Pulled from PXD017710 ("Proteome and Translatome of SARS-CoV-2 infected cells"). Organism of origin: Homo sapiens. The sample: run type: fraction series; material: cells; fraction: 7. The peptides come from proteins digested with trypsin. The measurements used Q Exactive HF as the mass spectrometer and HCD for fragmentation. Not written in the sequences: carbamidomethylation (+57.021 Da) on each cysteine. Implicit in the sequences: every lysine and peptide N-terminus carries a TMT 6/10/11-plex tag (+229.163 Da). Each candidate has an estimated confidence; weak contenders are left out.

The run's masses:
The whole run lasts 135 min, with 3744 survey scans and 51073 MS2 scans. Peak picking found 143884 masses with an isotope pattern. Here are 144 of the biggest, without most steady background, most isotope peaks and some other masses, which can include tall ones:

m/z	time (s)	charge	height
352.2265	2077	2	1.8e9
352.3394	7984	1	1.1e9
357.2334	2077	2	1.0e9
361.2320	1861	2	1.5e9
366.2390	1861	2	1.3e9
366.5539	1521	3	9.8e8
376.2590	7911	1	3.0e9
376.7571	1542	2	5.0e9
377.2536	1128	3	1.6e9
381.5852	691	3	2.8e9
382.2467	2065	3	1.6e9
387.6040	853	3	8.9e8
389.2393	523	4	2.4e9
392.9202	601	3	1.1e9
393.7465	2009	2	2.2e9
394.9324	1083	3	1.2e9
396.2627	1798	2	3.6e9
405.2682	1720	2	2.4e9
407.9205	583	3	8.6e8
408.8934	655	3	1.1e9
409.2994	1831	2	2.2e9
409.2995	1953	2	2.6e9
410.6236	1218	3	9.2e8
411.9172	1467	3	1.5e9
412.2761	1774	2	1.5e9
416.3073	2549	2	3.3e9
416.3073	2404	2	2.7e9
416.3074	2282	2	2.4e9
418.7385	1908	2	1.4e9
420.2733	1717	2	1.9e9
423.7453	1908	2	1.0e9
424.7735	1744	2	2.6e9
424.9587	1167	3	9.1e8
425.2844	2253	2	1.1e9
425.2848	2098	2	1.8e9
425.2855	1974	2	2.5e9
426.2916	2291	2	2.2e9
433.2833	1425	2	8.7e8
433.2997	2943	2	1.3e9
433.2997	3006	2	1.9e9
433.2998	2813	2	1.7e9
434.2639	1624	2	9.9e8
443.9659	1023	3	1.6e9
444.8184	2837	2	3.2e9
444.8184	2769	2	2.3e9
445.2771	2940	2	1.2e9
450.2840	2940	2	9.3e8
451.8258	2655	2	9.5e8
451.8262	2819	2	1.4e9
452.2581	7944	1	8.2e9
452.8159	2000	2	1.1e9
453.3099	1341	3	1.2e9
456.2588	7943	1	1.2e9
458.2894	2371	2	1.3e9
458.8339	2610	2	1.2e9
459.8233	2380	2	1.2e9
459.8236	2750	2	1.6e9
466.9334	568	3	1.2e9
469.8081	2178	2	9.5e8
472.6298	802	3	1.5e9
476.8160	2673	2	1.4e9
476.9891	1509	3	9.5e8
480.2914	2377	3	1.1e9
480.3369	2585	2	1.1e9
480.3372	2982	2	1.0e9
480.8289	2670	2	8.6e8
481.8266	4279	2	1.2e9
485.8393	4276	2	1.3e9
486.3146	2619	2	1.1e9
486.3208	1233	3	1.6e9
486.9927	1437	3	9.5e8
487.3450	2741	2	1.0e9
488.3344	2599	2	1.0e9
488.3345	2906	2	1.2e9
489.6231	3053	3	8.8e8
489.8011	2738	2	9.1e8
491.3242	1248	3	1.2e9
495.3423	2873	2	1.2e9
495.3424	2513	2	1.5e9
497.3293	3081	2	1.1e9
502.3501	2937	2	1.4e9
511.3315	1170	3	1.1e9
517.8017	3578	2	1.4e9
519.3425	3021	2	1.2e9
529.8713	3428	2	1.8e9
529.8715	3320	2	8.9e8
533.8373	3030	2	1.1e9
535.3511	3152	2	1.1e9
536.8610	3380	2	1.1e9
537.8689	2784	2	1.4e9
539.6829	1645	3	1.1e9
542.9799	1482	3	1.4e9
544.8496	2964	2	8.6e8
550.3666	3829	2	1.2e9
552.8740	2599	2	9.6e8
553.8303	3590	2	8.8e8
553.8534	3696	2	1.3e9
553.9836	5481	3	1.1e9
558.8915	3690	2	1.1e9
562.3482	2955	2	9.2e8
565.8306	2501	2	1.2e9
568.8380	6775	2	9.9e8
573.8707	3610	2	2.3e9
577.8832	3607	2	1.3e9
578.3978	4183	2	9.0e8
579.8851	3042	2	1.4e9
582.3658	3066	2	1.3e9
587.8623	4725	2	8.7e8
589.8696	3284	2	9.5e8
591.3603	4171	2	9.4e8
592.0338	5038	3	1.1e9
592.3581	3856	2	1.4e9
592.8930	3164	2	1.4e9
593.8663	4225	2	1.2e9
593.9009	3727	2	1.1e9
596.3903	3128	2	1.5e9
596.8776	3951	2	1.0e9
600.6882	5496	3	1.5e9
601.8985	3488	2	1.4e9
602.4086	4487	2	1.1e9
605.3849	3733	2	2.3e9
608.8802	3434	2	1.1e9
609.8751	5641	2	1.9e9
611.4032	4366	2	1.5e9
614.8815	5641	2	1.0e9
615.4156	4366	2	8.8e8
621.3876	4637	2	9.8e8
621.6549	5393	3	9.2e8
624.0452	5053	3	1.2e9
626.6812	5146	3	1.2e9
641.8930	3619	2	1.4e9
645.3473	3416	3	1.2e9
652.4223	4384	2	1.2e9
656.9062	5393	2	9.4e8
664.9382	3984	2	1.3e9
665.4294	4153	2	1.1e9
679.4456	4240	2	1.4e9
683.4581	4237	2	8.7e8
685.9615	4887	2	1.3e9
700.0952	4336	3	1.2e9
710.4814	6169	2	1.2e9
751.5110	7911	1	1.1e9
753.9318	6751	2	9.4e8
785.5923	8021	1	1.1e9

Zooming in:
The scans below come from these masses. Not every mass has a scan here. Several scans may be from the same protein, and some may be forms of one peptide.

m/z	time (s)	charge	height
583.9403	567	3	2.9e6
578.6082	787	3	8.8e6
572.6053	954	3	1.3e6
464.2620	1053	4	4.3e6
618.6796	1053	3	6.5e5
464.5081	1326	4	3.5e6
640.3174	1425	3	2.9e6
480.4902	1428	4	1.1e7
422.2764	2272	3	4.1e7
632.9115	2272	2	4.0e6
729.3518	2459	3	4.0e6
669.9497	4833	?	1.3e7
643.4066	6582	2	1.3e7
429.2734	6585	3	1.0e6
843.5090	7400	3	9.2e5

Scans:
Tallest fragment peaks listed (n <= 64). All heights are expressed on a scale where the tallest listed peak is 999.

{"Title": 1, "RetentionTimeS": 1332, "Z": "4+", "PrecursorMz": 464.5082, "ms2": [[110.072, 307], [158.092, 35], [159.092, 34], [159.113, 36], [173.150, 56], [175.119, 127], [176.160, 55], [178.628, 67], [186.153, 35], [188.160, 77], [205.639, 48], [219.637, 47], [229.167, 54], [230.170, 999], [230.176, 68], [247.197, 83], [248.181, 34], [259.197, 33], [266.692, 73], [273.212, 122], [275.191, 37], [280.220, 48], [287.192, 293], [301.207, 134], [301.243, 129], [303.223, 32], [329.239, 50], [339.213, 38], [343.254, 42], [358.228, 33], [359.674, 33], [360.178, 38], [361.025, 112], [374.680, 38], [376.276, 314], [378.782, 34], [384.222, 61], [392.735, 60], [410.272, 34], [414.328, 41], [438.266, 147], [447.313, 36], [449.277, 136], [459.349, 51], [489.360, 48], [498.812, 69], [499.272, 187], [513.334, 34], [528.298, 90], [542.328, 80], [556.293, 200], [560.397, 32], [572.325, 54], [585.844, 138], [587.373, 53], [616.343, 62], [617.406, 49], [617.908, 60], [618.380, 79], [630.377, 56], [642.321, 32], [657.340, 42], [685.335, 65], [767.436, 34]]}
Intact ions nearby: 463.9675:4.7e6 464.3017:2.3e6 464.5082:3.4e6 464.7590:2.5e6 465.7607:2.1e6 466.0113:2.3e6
Likeliest peptide: GPN[Deamidated]GESSVIHDRK
Confidence: 98%
Source protein: Periplakin (PPL, O60437)
Ion assignments:
  110.07 Imm-H
  230.17 whole tag
  259.20 a1+
  266.69 y2++
  287.19 b1+
  376.28 y1+
  384.22 y4-NH3++
  392.74 y4++
  449.28 y5++
  498.81 y6++
  499.27 b3+
  528.30 a4+
  542.33 y7++
  556.29 b4+
  585.84 y8++
  630.38 y3-NH3+
  657.34 a5+
  685.34 b5+
  767.44 y4-NH3+

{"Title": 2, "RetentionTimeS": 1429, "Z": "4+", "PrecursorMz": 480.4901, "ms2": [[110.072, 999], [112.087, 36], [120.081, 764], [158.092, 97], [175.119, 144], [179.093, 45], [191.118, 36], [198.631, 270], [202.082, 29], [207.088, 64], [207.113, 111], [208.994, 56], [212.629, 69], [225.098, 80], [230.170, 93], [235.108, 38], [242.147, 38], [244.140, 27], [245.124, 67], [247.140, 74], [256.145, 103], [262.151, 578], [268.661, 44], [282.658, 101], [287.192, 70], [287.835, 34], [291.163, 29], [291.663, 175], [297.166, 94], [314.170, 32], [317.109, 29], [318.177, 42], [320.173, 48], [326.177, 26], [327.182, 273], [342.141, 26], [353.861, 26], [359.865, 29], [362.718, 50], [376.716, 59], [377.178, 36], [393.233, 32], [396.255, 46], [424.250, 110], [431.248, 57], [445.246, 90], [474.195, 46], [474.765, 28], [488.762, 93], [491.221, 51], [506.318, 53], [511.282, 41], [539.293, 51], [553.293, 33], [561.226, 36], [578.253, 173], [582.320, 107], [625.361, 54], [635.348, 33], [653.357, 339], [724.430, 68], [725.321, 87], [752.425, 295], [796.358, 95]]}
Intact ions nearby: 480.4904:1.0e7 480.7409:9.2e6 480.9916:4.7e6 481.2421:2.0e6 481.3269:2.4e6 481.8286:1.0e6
Likeliest peptide: GHSAAVHSFAFSNDSR
Confidence: 99%
Source protein: Transducin beta-like protein 2 (TBL2, Q9Y4P3)
Ion assignments:
  110.07 Imm-H
  112.09 Imm-R-NH3
  120.08 Imm-F
  158.09 y1-NH3+
  175.12 y1+
  202.08 int(SN)
  207.09 int(HS-H2O)
  207.11 int(SF-CO)
  212.63 b2++
  225.10 int(HS)
  230.17 whole tag
  235.11 int(SF)
  244.14 y2-H2O+
  245.12 y2-NH3+
  247.14 b3-H2O++
  256.15 b3++
  262.15 y2+
  282.66 b4-H2O++
  287.19 b1+
  291.66 b4++
  297.17 b7+++
  317.11 int(SND)
  318.18 b5-H2O++
  326.18 b8+++
  327.18 b5++
  376.72 b6++
  377.18 y3+
  396.26 a2+
  424.25 b2+
  445.25 b7++
  474.20 y4-NH3+
  488.76 b8++
  491.22 y4+
  511.28 b3+
  553.29 b9-H2O++
  561.23 y5-NH3+
  578.25 y5+
  582.32 b4+
  625.36 a5+
  635.35 b5-H2O+
  653.36 b5+
  724.43 a6+
  725.32 y6+
  752.43 b6+
  796.36 y7+

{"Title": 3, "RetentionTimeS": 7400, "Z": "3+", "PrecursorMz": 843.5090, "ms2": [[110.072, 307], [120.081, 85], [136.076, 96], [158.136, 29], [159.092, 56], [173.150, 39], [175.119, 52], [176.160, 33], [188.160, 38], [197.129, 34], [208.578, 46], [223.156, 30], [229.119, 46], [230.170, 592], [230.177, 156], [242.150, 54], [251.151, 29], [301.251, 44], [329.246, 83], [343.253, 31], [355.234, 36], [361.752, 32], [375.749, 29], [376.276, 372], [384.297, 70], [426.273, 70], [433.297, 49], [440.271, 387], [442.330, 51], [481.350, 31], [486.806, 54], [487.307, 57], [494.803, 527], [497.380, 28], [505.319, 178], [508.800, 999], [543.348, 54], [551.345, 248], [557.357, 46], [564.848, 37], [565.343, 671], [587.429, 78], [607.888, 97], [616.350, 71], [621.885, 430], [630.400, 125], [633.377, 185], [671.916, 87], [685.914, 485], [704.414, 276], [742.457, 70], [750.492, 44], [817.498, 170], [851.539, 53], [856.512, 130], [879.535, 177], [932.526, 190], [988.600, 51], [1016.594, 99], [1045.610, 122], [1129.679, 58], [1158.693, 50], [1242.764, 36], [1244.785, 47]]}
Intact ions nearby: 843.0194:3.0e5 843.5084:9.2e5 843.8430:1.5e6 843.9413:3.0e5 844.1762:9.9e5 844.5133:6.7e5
Likeliest peptide: KYEHLLQLLDLAQEK
Confidence: 99%
Source protein: Periplakin (PPL, O60437)
Ion assignments:
  110.07 Imm-H
  136.08 Imm-Y
  223.16 int(HL-CO)
  229.12 int(LD)
  230.17 whole tag
  242.15 int(LQ)
  251.15 int(HL)
  355.23 int(LLQ)
  375.75 b2++
  376.28 y1+
  440.27 b3++
  487.31 y2-H2O+
  505.32 y2+
  508.80 b4++
  565.34 b5++
  587.43 b1+
  616.35 y3-NH3+
  621.89 b6++
  633.38 y3+
  685.91 b7++
  704.41 y4+
  742.46 b8++
  750.49 b2+
  817.50 y5+
  851.54 a3+
  856.51 b10++
  879.54 b3+
  932.53 y6+
  988.60 a4+
  1016.59 b4+
  1045.61 y7+
  1129.68 b5+
  1158.69 y8+
  1242.76 b6+

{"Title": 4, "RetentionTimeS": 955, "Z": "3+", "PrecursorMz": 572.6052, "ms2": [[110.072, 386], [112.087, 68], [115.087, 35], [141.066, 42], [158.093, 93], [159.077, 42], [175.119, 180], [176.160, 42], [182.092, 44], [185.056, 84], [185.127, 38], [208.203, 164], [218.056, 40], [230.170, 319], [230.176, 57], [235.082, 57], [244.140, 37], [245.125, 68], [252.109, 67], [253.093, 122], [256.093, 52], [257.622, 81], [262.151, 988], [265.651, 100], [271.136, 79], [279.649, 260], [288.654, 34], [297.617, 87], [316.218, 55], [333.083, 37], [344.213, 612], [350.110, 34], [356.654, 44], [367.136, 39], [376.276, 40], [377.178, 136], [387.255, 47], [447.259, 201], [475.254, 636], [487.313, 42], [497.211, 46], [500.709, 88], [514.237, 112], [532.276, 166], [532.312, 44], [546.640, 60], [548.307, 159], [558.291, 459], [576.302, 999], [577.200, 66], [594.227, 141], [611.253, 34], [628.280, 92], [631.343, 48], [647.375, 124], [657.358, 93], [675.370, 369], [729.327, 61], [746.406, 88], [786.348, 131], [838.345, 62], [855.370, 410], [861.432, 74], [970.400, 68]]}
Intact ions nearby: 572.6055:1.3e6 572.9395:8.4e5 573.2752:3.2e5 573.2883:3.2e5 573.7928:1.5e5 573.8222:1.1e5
Likeliest peptide: NMTVADS[Dehydrated]GTNHDSR
Confidence: 90%
Source protein: Periplakin (PPL, O60437)
Ion assignments:
  110.07 Imm-H
  112.09 Imm-R-NH3
  141.07 int(GT-H2O)
  158.09 y1-NH3+
  159.08 int(GT)
  175.12 y1+
  185.06 int(DS[Dehydrated])
  230.17 whole tag
  244.14 y2-H2O+
  245.13 y2-NH3+
  252.11 int(NH)
  253.09 int(HD)
  256.09 int(ADS[Dehydrated])
  257.62 y4++
  262.15 y2+
  316.22 a1+
  344.21 b1+
  356.65 y6-NH3++
  367.14 int(NHD)
  377.18 y3+
  447.26 a2+
  475.25 b2+
  497.21 y4-NH3+
  514.24 y4+
  548.31 a3+
  558.29 b3-H2O+
  576.30 b3+
  611.25 y5-NH3+
  628.28 y5+
  647.38 a4+
  657.36 b4-H2O+
  675.37 b4+
  729.33 y6+
  746.41 b5+
  786.35 y7+
  838.35 y8-NH3+
  855.37 y8+
  861.43 b6+
  970.40 y9+

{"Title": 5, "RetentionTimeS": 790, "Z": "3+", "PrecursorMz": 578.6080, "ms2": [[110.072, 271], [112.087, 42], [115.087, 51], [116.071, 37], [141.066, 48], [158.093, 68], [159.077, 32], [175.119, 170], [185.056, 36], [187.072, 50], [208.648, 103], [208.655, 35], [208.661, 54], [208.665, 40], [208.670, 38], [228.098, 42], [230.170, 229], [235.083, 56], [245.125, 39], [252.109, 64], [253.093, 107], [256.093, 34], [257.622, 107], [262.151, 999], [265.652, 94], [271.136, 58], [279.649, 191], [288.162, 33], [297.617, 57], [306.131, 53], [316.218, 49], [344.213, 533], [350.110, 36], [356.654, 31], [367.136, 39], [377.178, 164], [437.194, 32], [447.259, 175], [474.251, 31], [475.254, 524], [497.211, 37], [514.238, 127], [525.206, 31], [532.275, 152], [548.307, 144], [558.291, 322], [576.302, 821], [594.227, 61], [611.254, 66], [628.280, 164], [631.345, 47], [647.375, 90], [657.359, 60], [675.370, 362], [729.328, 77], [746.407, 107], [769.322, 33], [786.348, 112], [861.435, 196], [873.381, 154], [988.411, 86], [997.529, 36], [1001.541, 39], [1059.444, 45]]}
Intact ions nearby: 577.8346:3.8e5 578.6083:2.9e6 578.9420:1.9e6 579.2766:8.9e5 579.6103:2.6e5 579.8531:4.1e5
Against scan 4, this peptide measures about 18.01 Da heavier. Shared peaks include that scan's y1+, y2+, y3+, y4+, y4++, y5+, y6+ and y7+. Moved by the same mass: that scan's y8+ to 873.38, y9+ to 988.41.
Likeliest peptide: NMTVADSGTNHDSR
Confidence: 99%
Source protein: Periplakin (PPL, O60437)
Ion assignments:
  110.07 Imm-H
  112.09 Imm-R-NH3
  141.07 int(GT-H2O)
  158.09 y1-NH3+
  159.08 int(GT)
  175.12 y1+
  187.07 int(AD)
  230.17 whole tag
  245.13 y2-NH3+
  252.11 int(NH)
  253.09 int(HD)
  257.62 y4++
  262.15 y2+
  306.13 y5-NH3++
  316.22 a1+
  344.21 b1+
  356.65 y6-NH3++
  367.14 int(NHD)
  377.18 y3+
  437.19 y8++
  447.26 a2+
  475.25 b2+
  497.21 y4-NH3+
  514.24 y4+
  548.31 a3+
  558.29 b3-H2O+
  576.30 b3+
  611.25 y5-NH3+
  628.28 y5+
  647.38 a4+
  657.36 b4-H2O+
  675.37 b4+
  729.33 y6+
  746.41 b5+
  769.32 y7-NH3+
  786.35 y7+
  861.44 b6+
  873.38 y8+
  988.41 y9+
  1059.44 y10+

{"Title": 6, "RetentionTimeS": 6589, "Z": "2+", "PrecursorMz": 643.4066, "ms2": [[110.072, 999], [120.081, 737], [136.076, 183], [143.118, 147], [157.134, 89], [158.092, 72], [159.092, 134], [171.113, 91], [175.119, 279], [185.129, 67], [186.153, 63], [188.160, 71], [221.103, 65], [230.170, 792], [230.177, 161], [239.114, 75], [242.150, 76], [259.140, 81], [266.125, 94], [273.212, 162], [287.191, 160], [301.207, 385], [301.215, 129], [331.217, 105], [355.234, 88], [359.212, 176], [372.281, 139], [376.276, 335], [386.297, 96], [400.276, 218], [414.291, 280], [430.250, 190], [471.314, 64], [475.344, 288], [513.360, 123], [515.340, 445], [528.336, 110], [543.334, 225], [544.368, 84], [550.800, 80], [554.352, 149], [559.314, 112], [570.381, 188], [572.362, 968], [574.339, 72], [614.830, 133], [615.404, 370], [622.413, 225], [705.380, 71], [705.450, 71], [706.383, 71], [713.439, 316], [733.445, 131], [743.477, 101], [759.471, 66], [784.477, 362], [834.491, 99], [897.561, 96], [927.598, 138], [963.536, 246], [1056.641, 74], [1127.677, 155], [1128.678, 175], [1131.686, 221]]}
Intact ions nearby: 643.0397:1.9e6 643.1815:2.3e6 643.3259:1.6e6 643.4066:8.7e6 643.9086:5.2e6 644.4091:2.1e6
Likeliest peptide: EAIVAALLTR
Confidence: 99%
Source protein: Probable ATP-dependent RNA helicase DDX27 (DDX27, Q96GQ7)
Ion assignments:
  158.09 y1-NH3+
  175.12 y1+
  230.17 whole tag
  242.15 int(VAA)
  259.14 y2-NH3+
  287.19 y5++
  331.22 a1+
  355.23 int(AIVA)
  359.21 b1+
  430.25 b2+
  515.34 a3+
  543.33 b3+
  713.44 b5+
  743.48 y7+
  784.48 b6+
  897.56 b7+
  927.60 y9+

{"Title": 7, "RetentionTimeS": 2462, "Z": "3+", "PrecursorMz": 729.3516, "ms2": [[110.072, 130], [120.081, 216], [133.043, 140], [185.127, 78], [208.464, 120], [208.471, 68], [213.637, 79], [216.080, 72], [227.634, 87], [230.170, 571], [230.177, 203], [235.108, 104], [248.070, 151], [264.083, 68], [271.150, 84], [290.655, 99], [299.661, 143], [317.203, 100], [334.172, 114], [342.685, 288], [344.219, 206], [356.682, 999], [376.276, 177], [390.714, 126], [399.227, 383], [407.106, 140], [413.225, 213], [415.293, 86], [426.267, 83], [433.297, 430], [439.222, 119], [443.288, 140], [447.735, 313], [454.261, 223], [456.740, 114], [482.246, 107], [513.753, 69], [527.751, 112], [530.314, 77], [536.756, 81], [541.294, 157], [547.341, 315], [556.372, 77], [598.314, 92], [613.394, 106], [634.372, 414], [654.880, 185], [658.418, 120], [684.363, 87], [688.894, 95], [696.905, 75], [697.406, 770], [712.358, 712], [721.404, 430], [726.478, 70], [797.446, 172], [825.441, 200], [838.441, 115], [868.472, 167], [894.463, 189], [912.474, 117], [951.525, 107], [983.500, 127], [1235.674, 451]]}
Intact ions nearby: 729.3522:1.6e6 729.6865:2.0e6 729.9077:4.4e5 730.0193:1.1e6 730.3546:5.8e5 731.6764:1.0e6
Likeliest peptide: SHSGNISCMDFSSNGK
Confidence: 99%
Source protein: Transducin beta-like protein 2 (TBL2, Q9Y4P3)
Ion assignments:
  110.07 Imm-H
  120.08 Imm-F
  133.04 Imm-C(cam)
  227.63 b2++
  230.17 whole tag
  235.11 int(FS)
  248.07 int(SC)
  271.15 b3++
  290.66 b4-H2O++
  299.66 b4++
  317.20 b1+
  356.68 b5++
  376.28 y1+
  407.11 int(CMD)
  413.23 b6++
  426.27 a2+
  433.30 y2+
  447.74 b7-H2O++
  454.26 b2+
  456.74 b7++
  527.75 b8-H2O++
  530.31 y3-NH3+
  536.76 b8++
  541.29 b3+
  547.34 y3+
  598.31 b4+
  634.37 y4+
  684.36 a5+
  712.36 b5+
  721.40 y5+
  797.45 a6+
  825.44 b6+
  868.47 y6+
  894.46 b7-H2O+
  912.47 b7+
  983.50 y7+

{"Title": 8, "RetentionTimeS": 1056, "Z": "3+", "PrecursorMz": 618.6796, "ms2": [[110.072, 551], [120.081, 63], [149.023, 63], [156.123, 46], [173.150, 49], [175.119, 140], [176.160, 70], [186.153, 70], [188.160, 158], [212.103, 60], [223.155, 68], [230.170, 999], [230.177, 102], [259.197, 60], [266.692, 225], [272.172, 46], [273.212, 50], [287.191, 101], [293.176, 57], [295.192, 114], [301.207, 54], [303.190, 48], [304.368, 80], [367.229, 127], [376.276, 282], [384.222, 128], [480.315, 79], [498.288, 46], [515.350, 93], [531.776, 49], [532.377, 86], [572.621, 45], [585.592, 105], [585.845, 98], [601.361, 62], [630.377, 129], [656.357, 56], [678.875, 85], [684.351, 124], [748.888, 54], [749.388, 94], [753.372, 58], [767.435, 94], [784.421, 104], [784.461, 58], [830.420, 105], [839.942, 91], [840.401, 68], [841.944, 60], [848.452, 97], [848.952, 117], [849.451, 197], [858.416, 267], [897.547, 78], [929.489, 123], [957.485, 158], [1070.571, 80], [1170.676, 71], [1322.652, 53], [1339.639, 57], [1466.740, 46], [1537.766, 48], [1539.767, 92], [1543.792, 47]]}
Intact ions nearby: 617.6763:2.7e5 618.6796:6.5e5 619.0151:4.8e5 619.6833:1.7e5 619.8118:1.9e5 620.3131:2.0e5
Compared with scan 1, this peptide measures about 0.99 Da lighter. Shared peaks include scan 1's b1+, y1+, y2++ and y8++. Moved by the same mass: that scan's b3+ to 498.29, b5+ to 684.35.
Likeliest peptide: GPNGESSVIHDRK
Confidence: 99%
Source protein: Periplakin (PPL, O60437)
Ion assignments:
  110.07 Imm-H
  212.10 int(PN)
  230.17 whole tag
  259.20 a1+
  266.69 y2++
  287.19 b1+
  376.28 y1+
  384.22 y4-NH3++
  498.29 b3+
  515.35 y2-NH3+
  532.38 y2+
  585.85 y8++
  630.38 y3-NH3+
  656.36 a5+
  678.88 y10++
  684.35 b5+
  753.37 b6-H2O+
  767.44 y4-NH3+
  784.42 y12++
  784.46 y4+
  830.42 a7+
  840.40 b7-H2O+
  858.42 b7+
  897.55 y5+
  929.49 a8+
  957.49 b8+
  1070.57 b9+
  1170.68 y8+
  1322.65 b11+

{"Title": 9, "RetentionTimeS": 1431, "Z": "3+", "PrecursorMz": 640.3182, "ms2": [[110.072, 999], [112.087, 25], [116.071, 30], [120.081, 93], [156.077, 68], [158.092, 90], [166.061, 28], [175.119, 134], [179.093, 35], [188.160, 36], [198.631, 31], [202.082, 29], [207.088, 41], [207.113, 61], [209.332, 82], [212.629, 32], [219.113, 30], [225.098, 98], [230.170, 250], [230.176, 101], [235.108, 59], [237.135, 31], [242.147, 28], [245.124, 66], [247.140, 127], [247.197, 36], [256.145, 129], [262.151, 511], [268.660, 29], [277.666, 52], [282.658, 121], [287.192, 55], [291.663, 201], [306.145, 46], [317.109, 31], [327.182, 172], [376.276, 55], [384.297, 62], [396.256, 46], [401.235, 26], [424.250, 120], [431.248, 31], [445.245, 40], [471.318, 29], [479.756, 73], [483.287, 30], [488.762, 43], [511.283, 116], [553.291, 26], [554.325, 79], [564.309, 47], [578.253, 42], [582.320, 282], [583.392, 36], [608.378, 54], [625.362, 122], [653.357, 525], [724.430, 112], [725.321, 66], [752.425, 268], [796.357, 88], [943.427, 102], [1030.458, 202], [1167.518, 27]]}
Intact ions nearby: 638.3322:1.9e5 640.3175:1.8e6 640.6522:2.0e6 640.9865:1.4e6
Same neutral mass as scan 2, at another charge and at about the same time. Recurring here: scan 2's b6+, b7++, b8++, y1+, y2+, y5+, y6+ and y7+.
Likeliest peptide: GHSAAVHSFAFSNDSR
Confidence: 99%
Source protein: Transducin beta-like protein 2 (TBL2, Q9Y4P3)
Ion assignments:
  110.07 Imm-H
  112.09 Imm-R-NH3
  120.08 Imm-F
  158.09 y1-NH3+
  175.12 y1+
  202.08 int(SN)
  207.09 int(HS-H2O)
  207.11 int(SF-CO)
  212.63 b2++
  219.11 int(FA)
  225.10 int(HS)
  230.17 whole tag
  235.11 int(SF)
  237.14 int(VH)
  245.12 y2-NH3+
  247.14 b3-H2O++
  256.15 b3++
  262.15 y2+
  282.66 b4-H2O++
  287.19 b1+
  291.66 b4++
  306.15 int(SFA)
  317.11 int(SND)
  327.18 b5++
  396.26 a2+
  424.25 b2+
  445.25 b7++
  479.76 b8-H2O++
  483.29 a3+
  488.76 b8++
  511.28 b3+
  553.29 b9-H2O++
  554.33 a4+
  564.31 b4-H2O+
  578.25 y5+
  582.32 b4+
  625.36 a5+
  653.36 b5+
  724.43 a6+
  725.32 y6+
  752.43 b6+
  796.36 y7+
  943.43 y8+
  1030.46 y9+
  1167.52 y10+

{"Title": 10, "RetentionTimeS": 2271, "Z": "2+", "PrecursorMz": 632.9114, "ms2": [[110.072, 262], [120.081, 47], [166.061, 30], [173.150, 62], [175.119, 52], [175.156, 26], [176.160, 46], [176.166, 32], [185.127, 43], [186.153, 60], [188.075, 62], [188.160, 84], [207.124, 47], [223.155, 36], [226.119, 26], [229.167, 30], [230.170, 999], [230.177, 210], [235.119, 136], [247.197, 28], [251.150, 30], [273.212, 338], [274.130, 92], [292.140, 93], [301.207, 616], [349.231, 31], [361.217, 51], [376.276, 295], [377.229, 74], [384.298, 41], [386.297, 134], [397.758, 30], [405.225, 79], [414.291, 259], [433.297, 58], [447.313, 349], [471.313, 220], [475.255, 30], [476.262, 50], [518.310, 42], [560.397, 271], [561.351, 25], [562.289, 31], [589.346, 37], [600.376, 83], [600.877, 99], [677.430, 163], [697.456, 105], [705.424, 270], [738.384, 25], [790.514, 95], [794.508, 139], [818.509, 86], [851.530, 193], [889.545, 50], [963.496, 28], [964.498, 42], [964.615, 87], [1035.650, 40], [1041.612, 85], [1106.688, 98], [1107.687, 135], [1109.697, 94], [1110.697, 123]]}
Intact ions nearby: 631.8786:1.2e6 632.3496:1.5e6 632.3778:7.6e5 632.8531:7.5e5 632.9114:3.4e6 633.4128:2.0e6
Likeliest peptide: AIGPHLAK
Confidence: 99%
Source protein: Periplakin (PPL, O60437)
Ion assignments:
  110.07 Imm-H
  185.13 int(LA)
  207.12 int(PH-CO)
  223.16 int(HL-CO)
  230.17 whole tag
  235.12 int(PH)
  251.15 int(HL)
  273.21 a1+
  292.14 int(GPH)
  301.21 b1+
  349.23 y4++
  376.28 y1+
  386.30 a2+
  397.76 y5++
  405.23 int(IGPH)
  414.29 b2+
  447.31 y2+
  471.31 b3+
  560.40 y3+
  677.43 a5+
  697.46 y4+
  705.42 b5+
  790.51 a6+
  794.51 y5+
  818.51 b6+
  851.53 y6+
  889.55 b7+
  964.62 y7+

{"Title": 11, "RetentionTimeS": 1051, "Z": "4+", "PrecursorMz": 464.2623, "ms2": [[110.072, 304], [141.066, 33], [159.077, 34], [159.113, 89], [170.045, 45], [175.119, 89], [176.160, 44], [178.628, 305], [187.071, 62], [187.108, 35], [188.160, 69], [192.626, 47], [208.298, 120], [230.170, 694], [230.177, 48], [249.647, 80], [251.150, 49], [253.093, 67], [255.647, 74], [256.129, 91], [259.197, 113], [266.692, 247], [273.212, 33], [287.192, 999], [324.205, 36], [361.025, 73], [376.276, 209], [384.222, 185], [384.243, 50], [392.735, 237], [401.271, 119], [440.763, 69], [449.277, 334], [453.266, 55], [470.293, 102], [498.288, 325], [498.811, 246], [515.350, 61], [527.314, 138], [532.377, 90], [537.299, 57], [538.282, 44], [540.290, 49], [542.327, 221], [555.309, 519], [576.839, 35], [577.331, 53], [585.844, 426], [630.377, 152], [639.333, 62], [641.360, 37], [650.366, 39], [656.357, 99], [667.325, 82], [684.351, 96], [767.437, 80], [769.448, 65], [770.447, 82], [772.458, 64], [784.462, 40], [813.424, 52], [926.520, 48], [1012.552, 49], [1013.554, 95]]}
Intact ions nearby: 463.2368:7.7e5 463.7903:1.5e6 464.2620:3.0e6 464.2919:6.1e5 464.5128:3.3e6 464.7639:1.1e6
The same neutral mass as scan 8, in a different charge state and at about the same time. Shared peaks include scan 8's b1+, b3+, b5+, y1+, y2+, y2++, y4+ and y8++.
Likeliest peptide: GPNGESSVIHDRK
Confidence: 99%
Source protein: Periplakin (PPL, O60437)
Ion assignments:
  110.07 Imm-H
  159.08 int(GE-CO)
  159.11 int(SV-CO)
  187.07 int(GE)
  187.11 int(SV)
  230.17 whole tag
  251.15 int(IH)
  253.09 int(HD)
  259.20 a1+
  266.69 y2++
  287.19 b1+
  324.21 y3++
  376.28 y1+
  384.22 y4-NH3++
  384.24 b2+
  392.74 y4++
  440.76 y5-NH3++
  449.28 y5++
  470.29 a3+
  498.29 b3+
  498.81 y6++
  515.35 y2-NH3+
  527.31 a4+
  532.38 y2+
  537.30 b4-H2O+
  538.28 b4-NH3+
  542.33 y7++
  555.31 b4+
  576.84 y8-H2O++
  577.33 y8-NH3++
  585.84 y8++
  630.38 y3-NH3+
  641.36 y9-H2O++
  650.37 y9++
  656.36 a5+
  667.33 b5-NH3+
  684.35 b5+
  767.44 y4-NH3+
  784.46 y4+

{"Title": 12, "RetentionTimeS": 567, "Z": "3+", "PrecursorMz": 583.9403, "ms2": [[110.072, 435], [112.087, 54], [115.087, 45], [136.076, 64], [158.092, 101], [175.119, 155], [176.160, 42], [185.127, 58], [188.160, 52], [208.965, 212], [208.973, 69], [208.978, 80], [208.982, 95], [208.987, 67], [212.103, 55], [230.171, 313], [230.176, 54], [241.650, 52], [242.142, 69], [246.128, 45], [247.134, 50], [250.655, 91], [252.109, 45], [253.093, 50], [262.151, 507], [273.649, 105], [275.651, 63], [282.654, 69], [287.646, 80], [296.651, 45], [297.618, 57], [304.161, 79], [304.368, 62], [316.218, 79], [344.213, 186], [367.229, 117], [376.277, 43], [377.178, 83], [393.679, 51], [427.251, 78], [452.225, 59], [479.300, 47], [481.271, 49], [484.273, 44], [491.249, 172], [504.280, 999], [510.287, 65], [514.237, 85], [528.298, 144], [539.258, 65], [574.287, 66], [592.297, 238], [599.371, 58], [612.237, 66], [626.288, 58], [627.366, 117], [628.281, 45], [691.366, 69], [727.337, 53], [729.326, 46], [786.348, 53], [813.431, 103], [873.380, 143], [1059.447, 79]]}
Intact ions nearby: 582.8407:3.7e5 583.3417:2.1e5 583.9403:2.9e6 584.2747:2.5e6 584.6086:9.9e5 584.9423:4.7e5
Compared with scan 5, this peptide measures about 16.00 Da heavier. Recurring here: scan 5's y2+, y3+, y4+, y5+, y6+, y7+, y8+ and y10+. Shifted by that mass: that scan's b2+ to 491.25, b3+ to 592.30, b4+ to 691.37.
Likeliest peptide: NM[Oxidation]TVADSGTNHDSR
Confidence: 99%
Source protein: Periplakin (PPL, O60437)
Ion assignments:
  110.07 Imm-H
  112.09 Imm-R-NH3
  158.09 y1-NH3+
  175.12 y1+
  230.17 whole tag
  262.15 y2+
  316.22 a1+
  344.21 b1+
  377.18 y3+
  393.68 y7++
  427.25 b2-CH4SO+
  491.25 b2+
  514.24 y4+
  528.30 b3-CH4SO+
  574.29 b3-H2O+
  592.30 b3+
  627.37 b4-CH4SO+
  628.28 y5+
  691.37 b4+
  729.33 y6+
  786.35 y7+
  813.43 b6-CH4SO+
  873.38 y8+
  1059.45 y10+

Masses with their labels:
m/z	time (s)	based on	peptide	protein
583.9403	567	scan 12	NM[Oxidation]TVADSGTNHDSR	PPL
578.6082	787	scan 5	NMTVADSGTNHDSR	PPL
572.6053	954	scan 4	NMTVADS[Dehydrated]GTNHDSR	PPL
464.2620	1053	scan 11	GPNGESSVIHDRK	PPL
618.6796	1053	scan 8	GPNGESSVIHDRK	PPL
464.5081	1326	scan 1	GPN[Deamidated]GESSVIHDRK	PPL
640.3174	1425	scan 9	GHSAAVHSFAFSNDSR	TBL2
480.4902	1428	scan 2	GHSAAVHSFAFSNDSR	TBL2
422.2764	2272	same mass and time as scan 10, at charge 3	AIGPHLAK	PPL
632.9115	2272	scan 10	AIGPHLAK	PPL
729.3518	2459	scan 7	SHSGNISCMDFSSNGK	TBL2
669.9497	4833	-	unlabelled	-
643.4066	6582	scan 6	EAIVAALLTR	DDX27
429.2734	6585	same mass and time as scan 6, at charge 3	EAIVAALLTR	DDX27
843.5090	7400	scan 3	KYEHLLQLLDLAQEK	PPL

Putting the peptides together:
- Scans 1, 3, 4, 5, 8, 10, 11 and 12: 4 peptides of Periplakin (PPL, O60437). These scans cover residues 177-184, 596-610, 1598-1611 and 1702-1714 of its 1756 residues.
- Scans 2, 7 and 9: 2 peptides of Transducin beta-like protein 2 (TBL2, Q9Y4P3). These scans cover residues 88-103 and 277-292 of its 447 residues.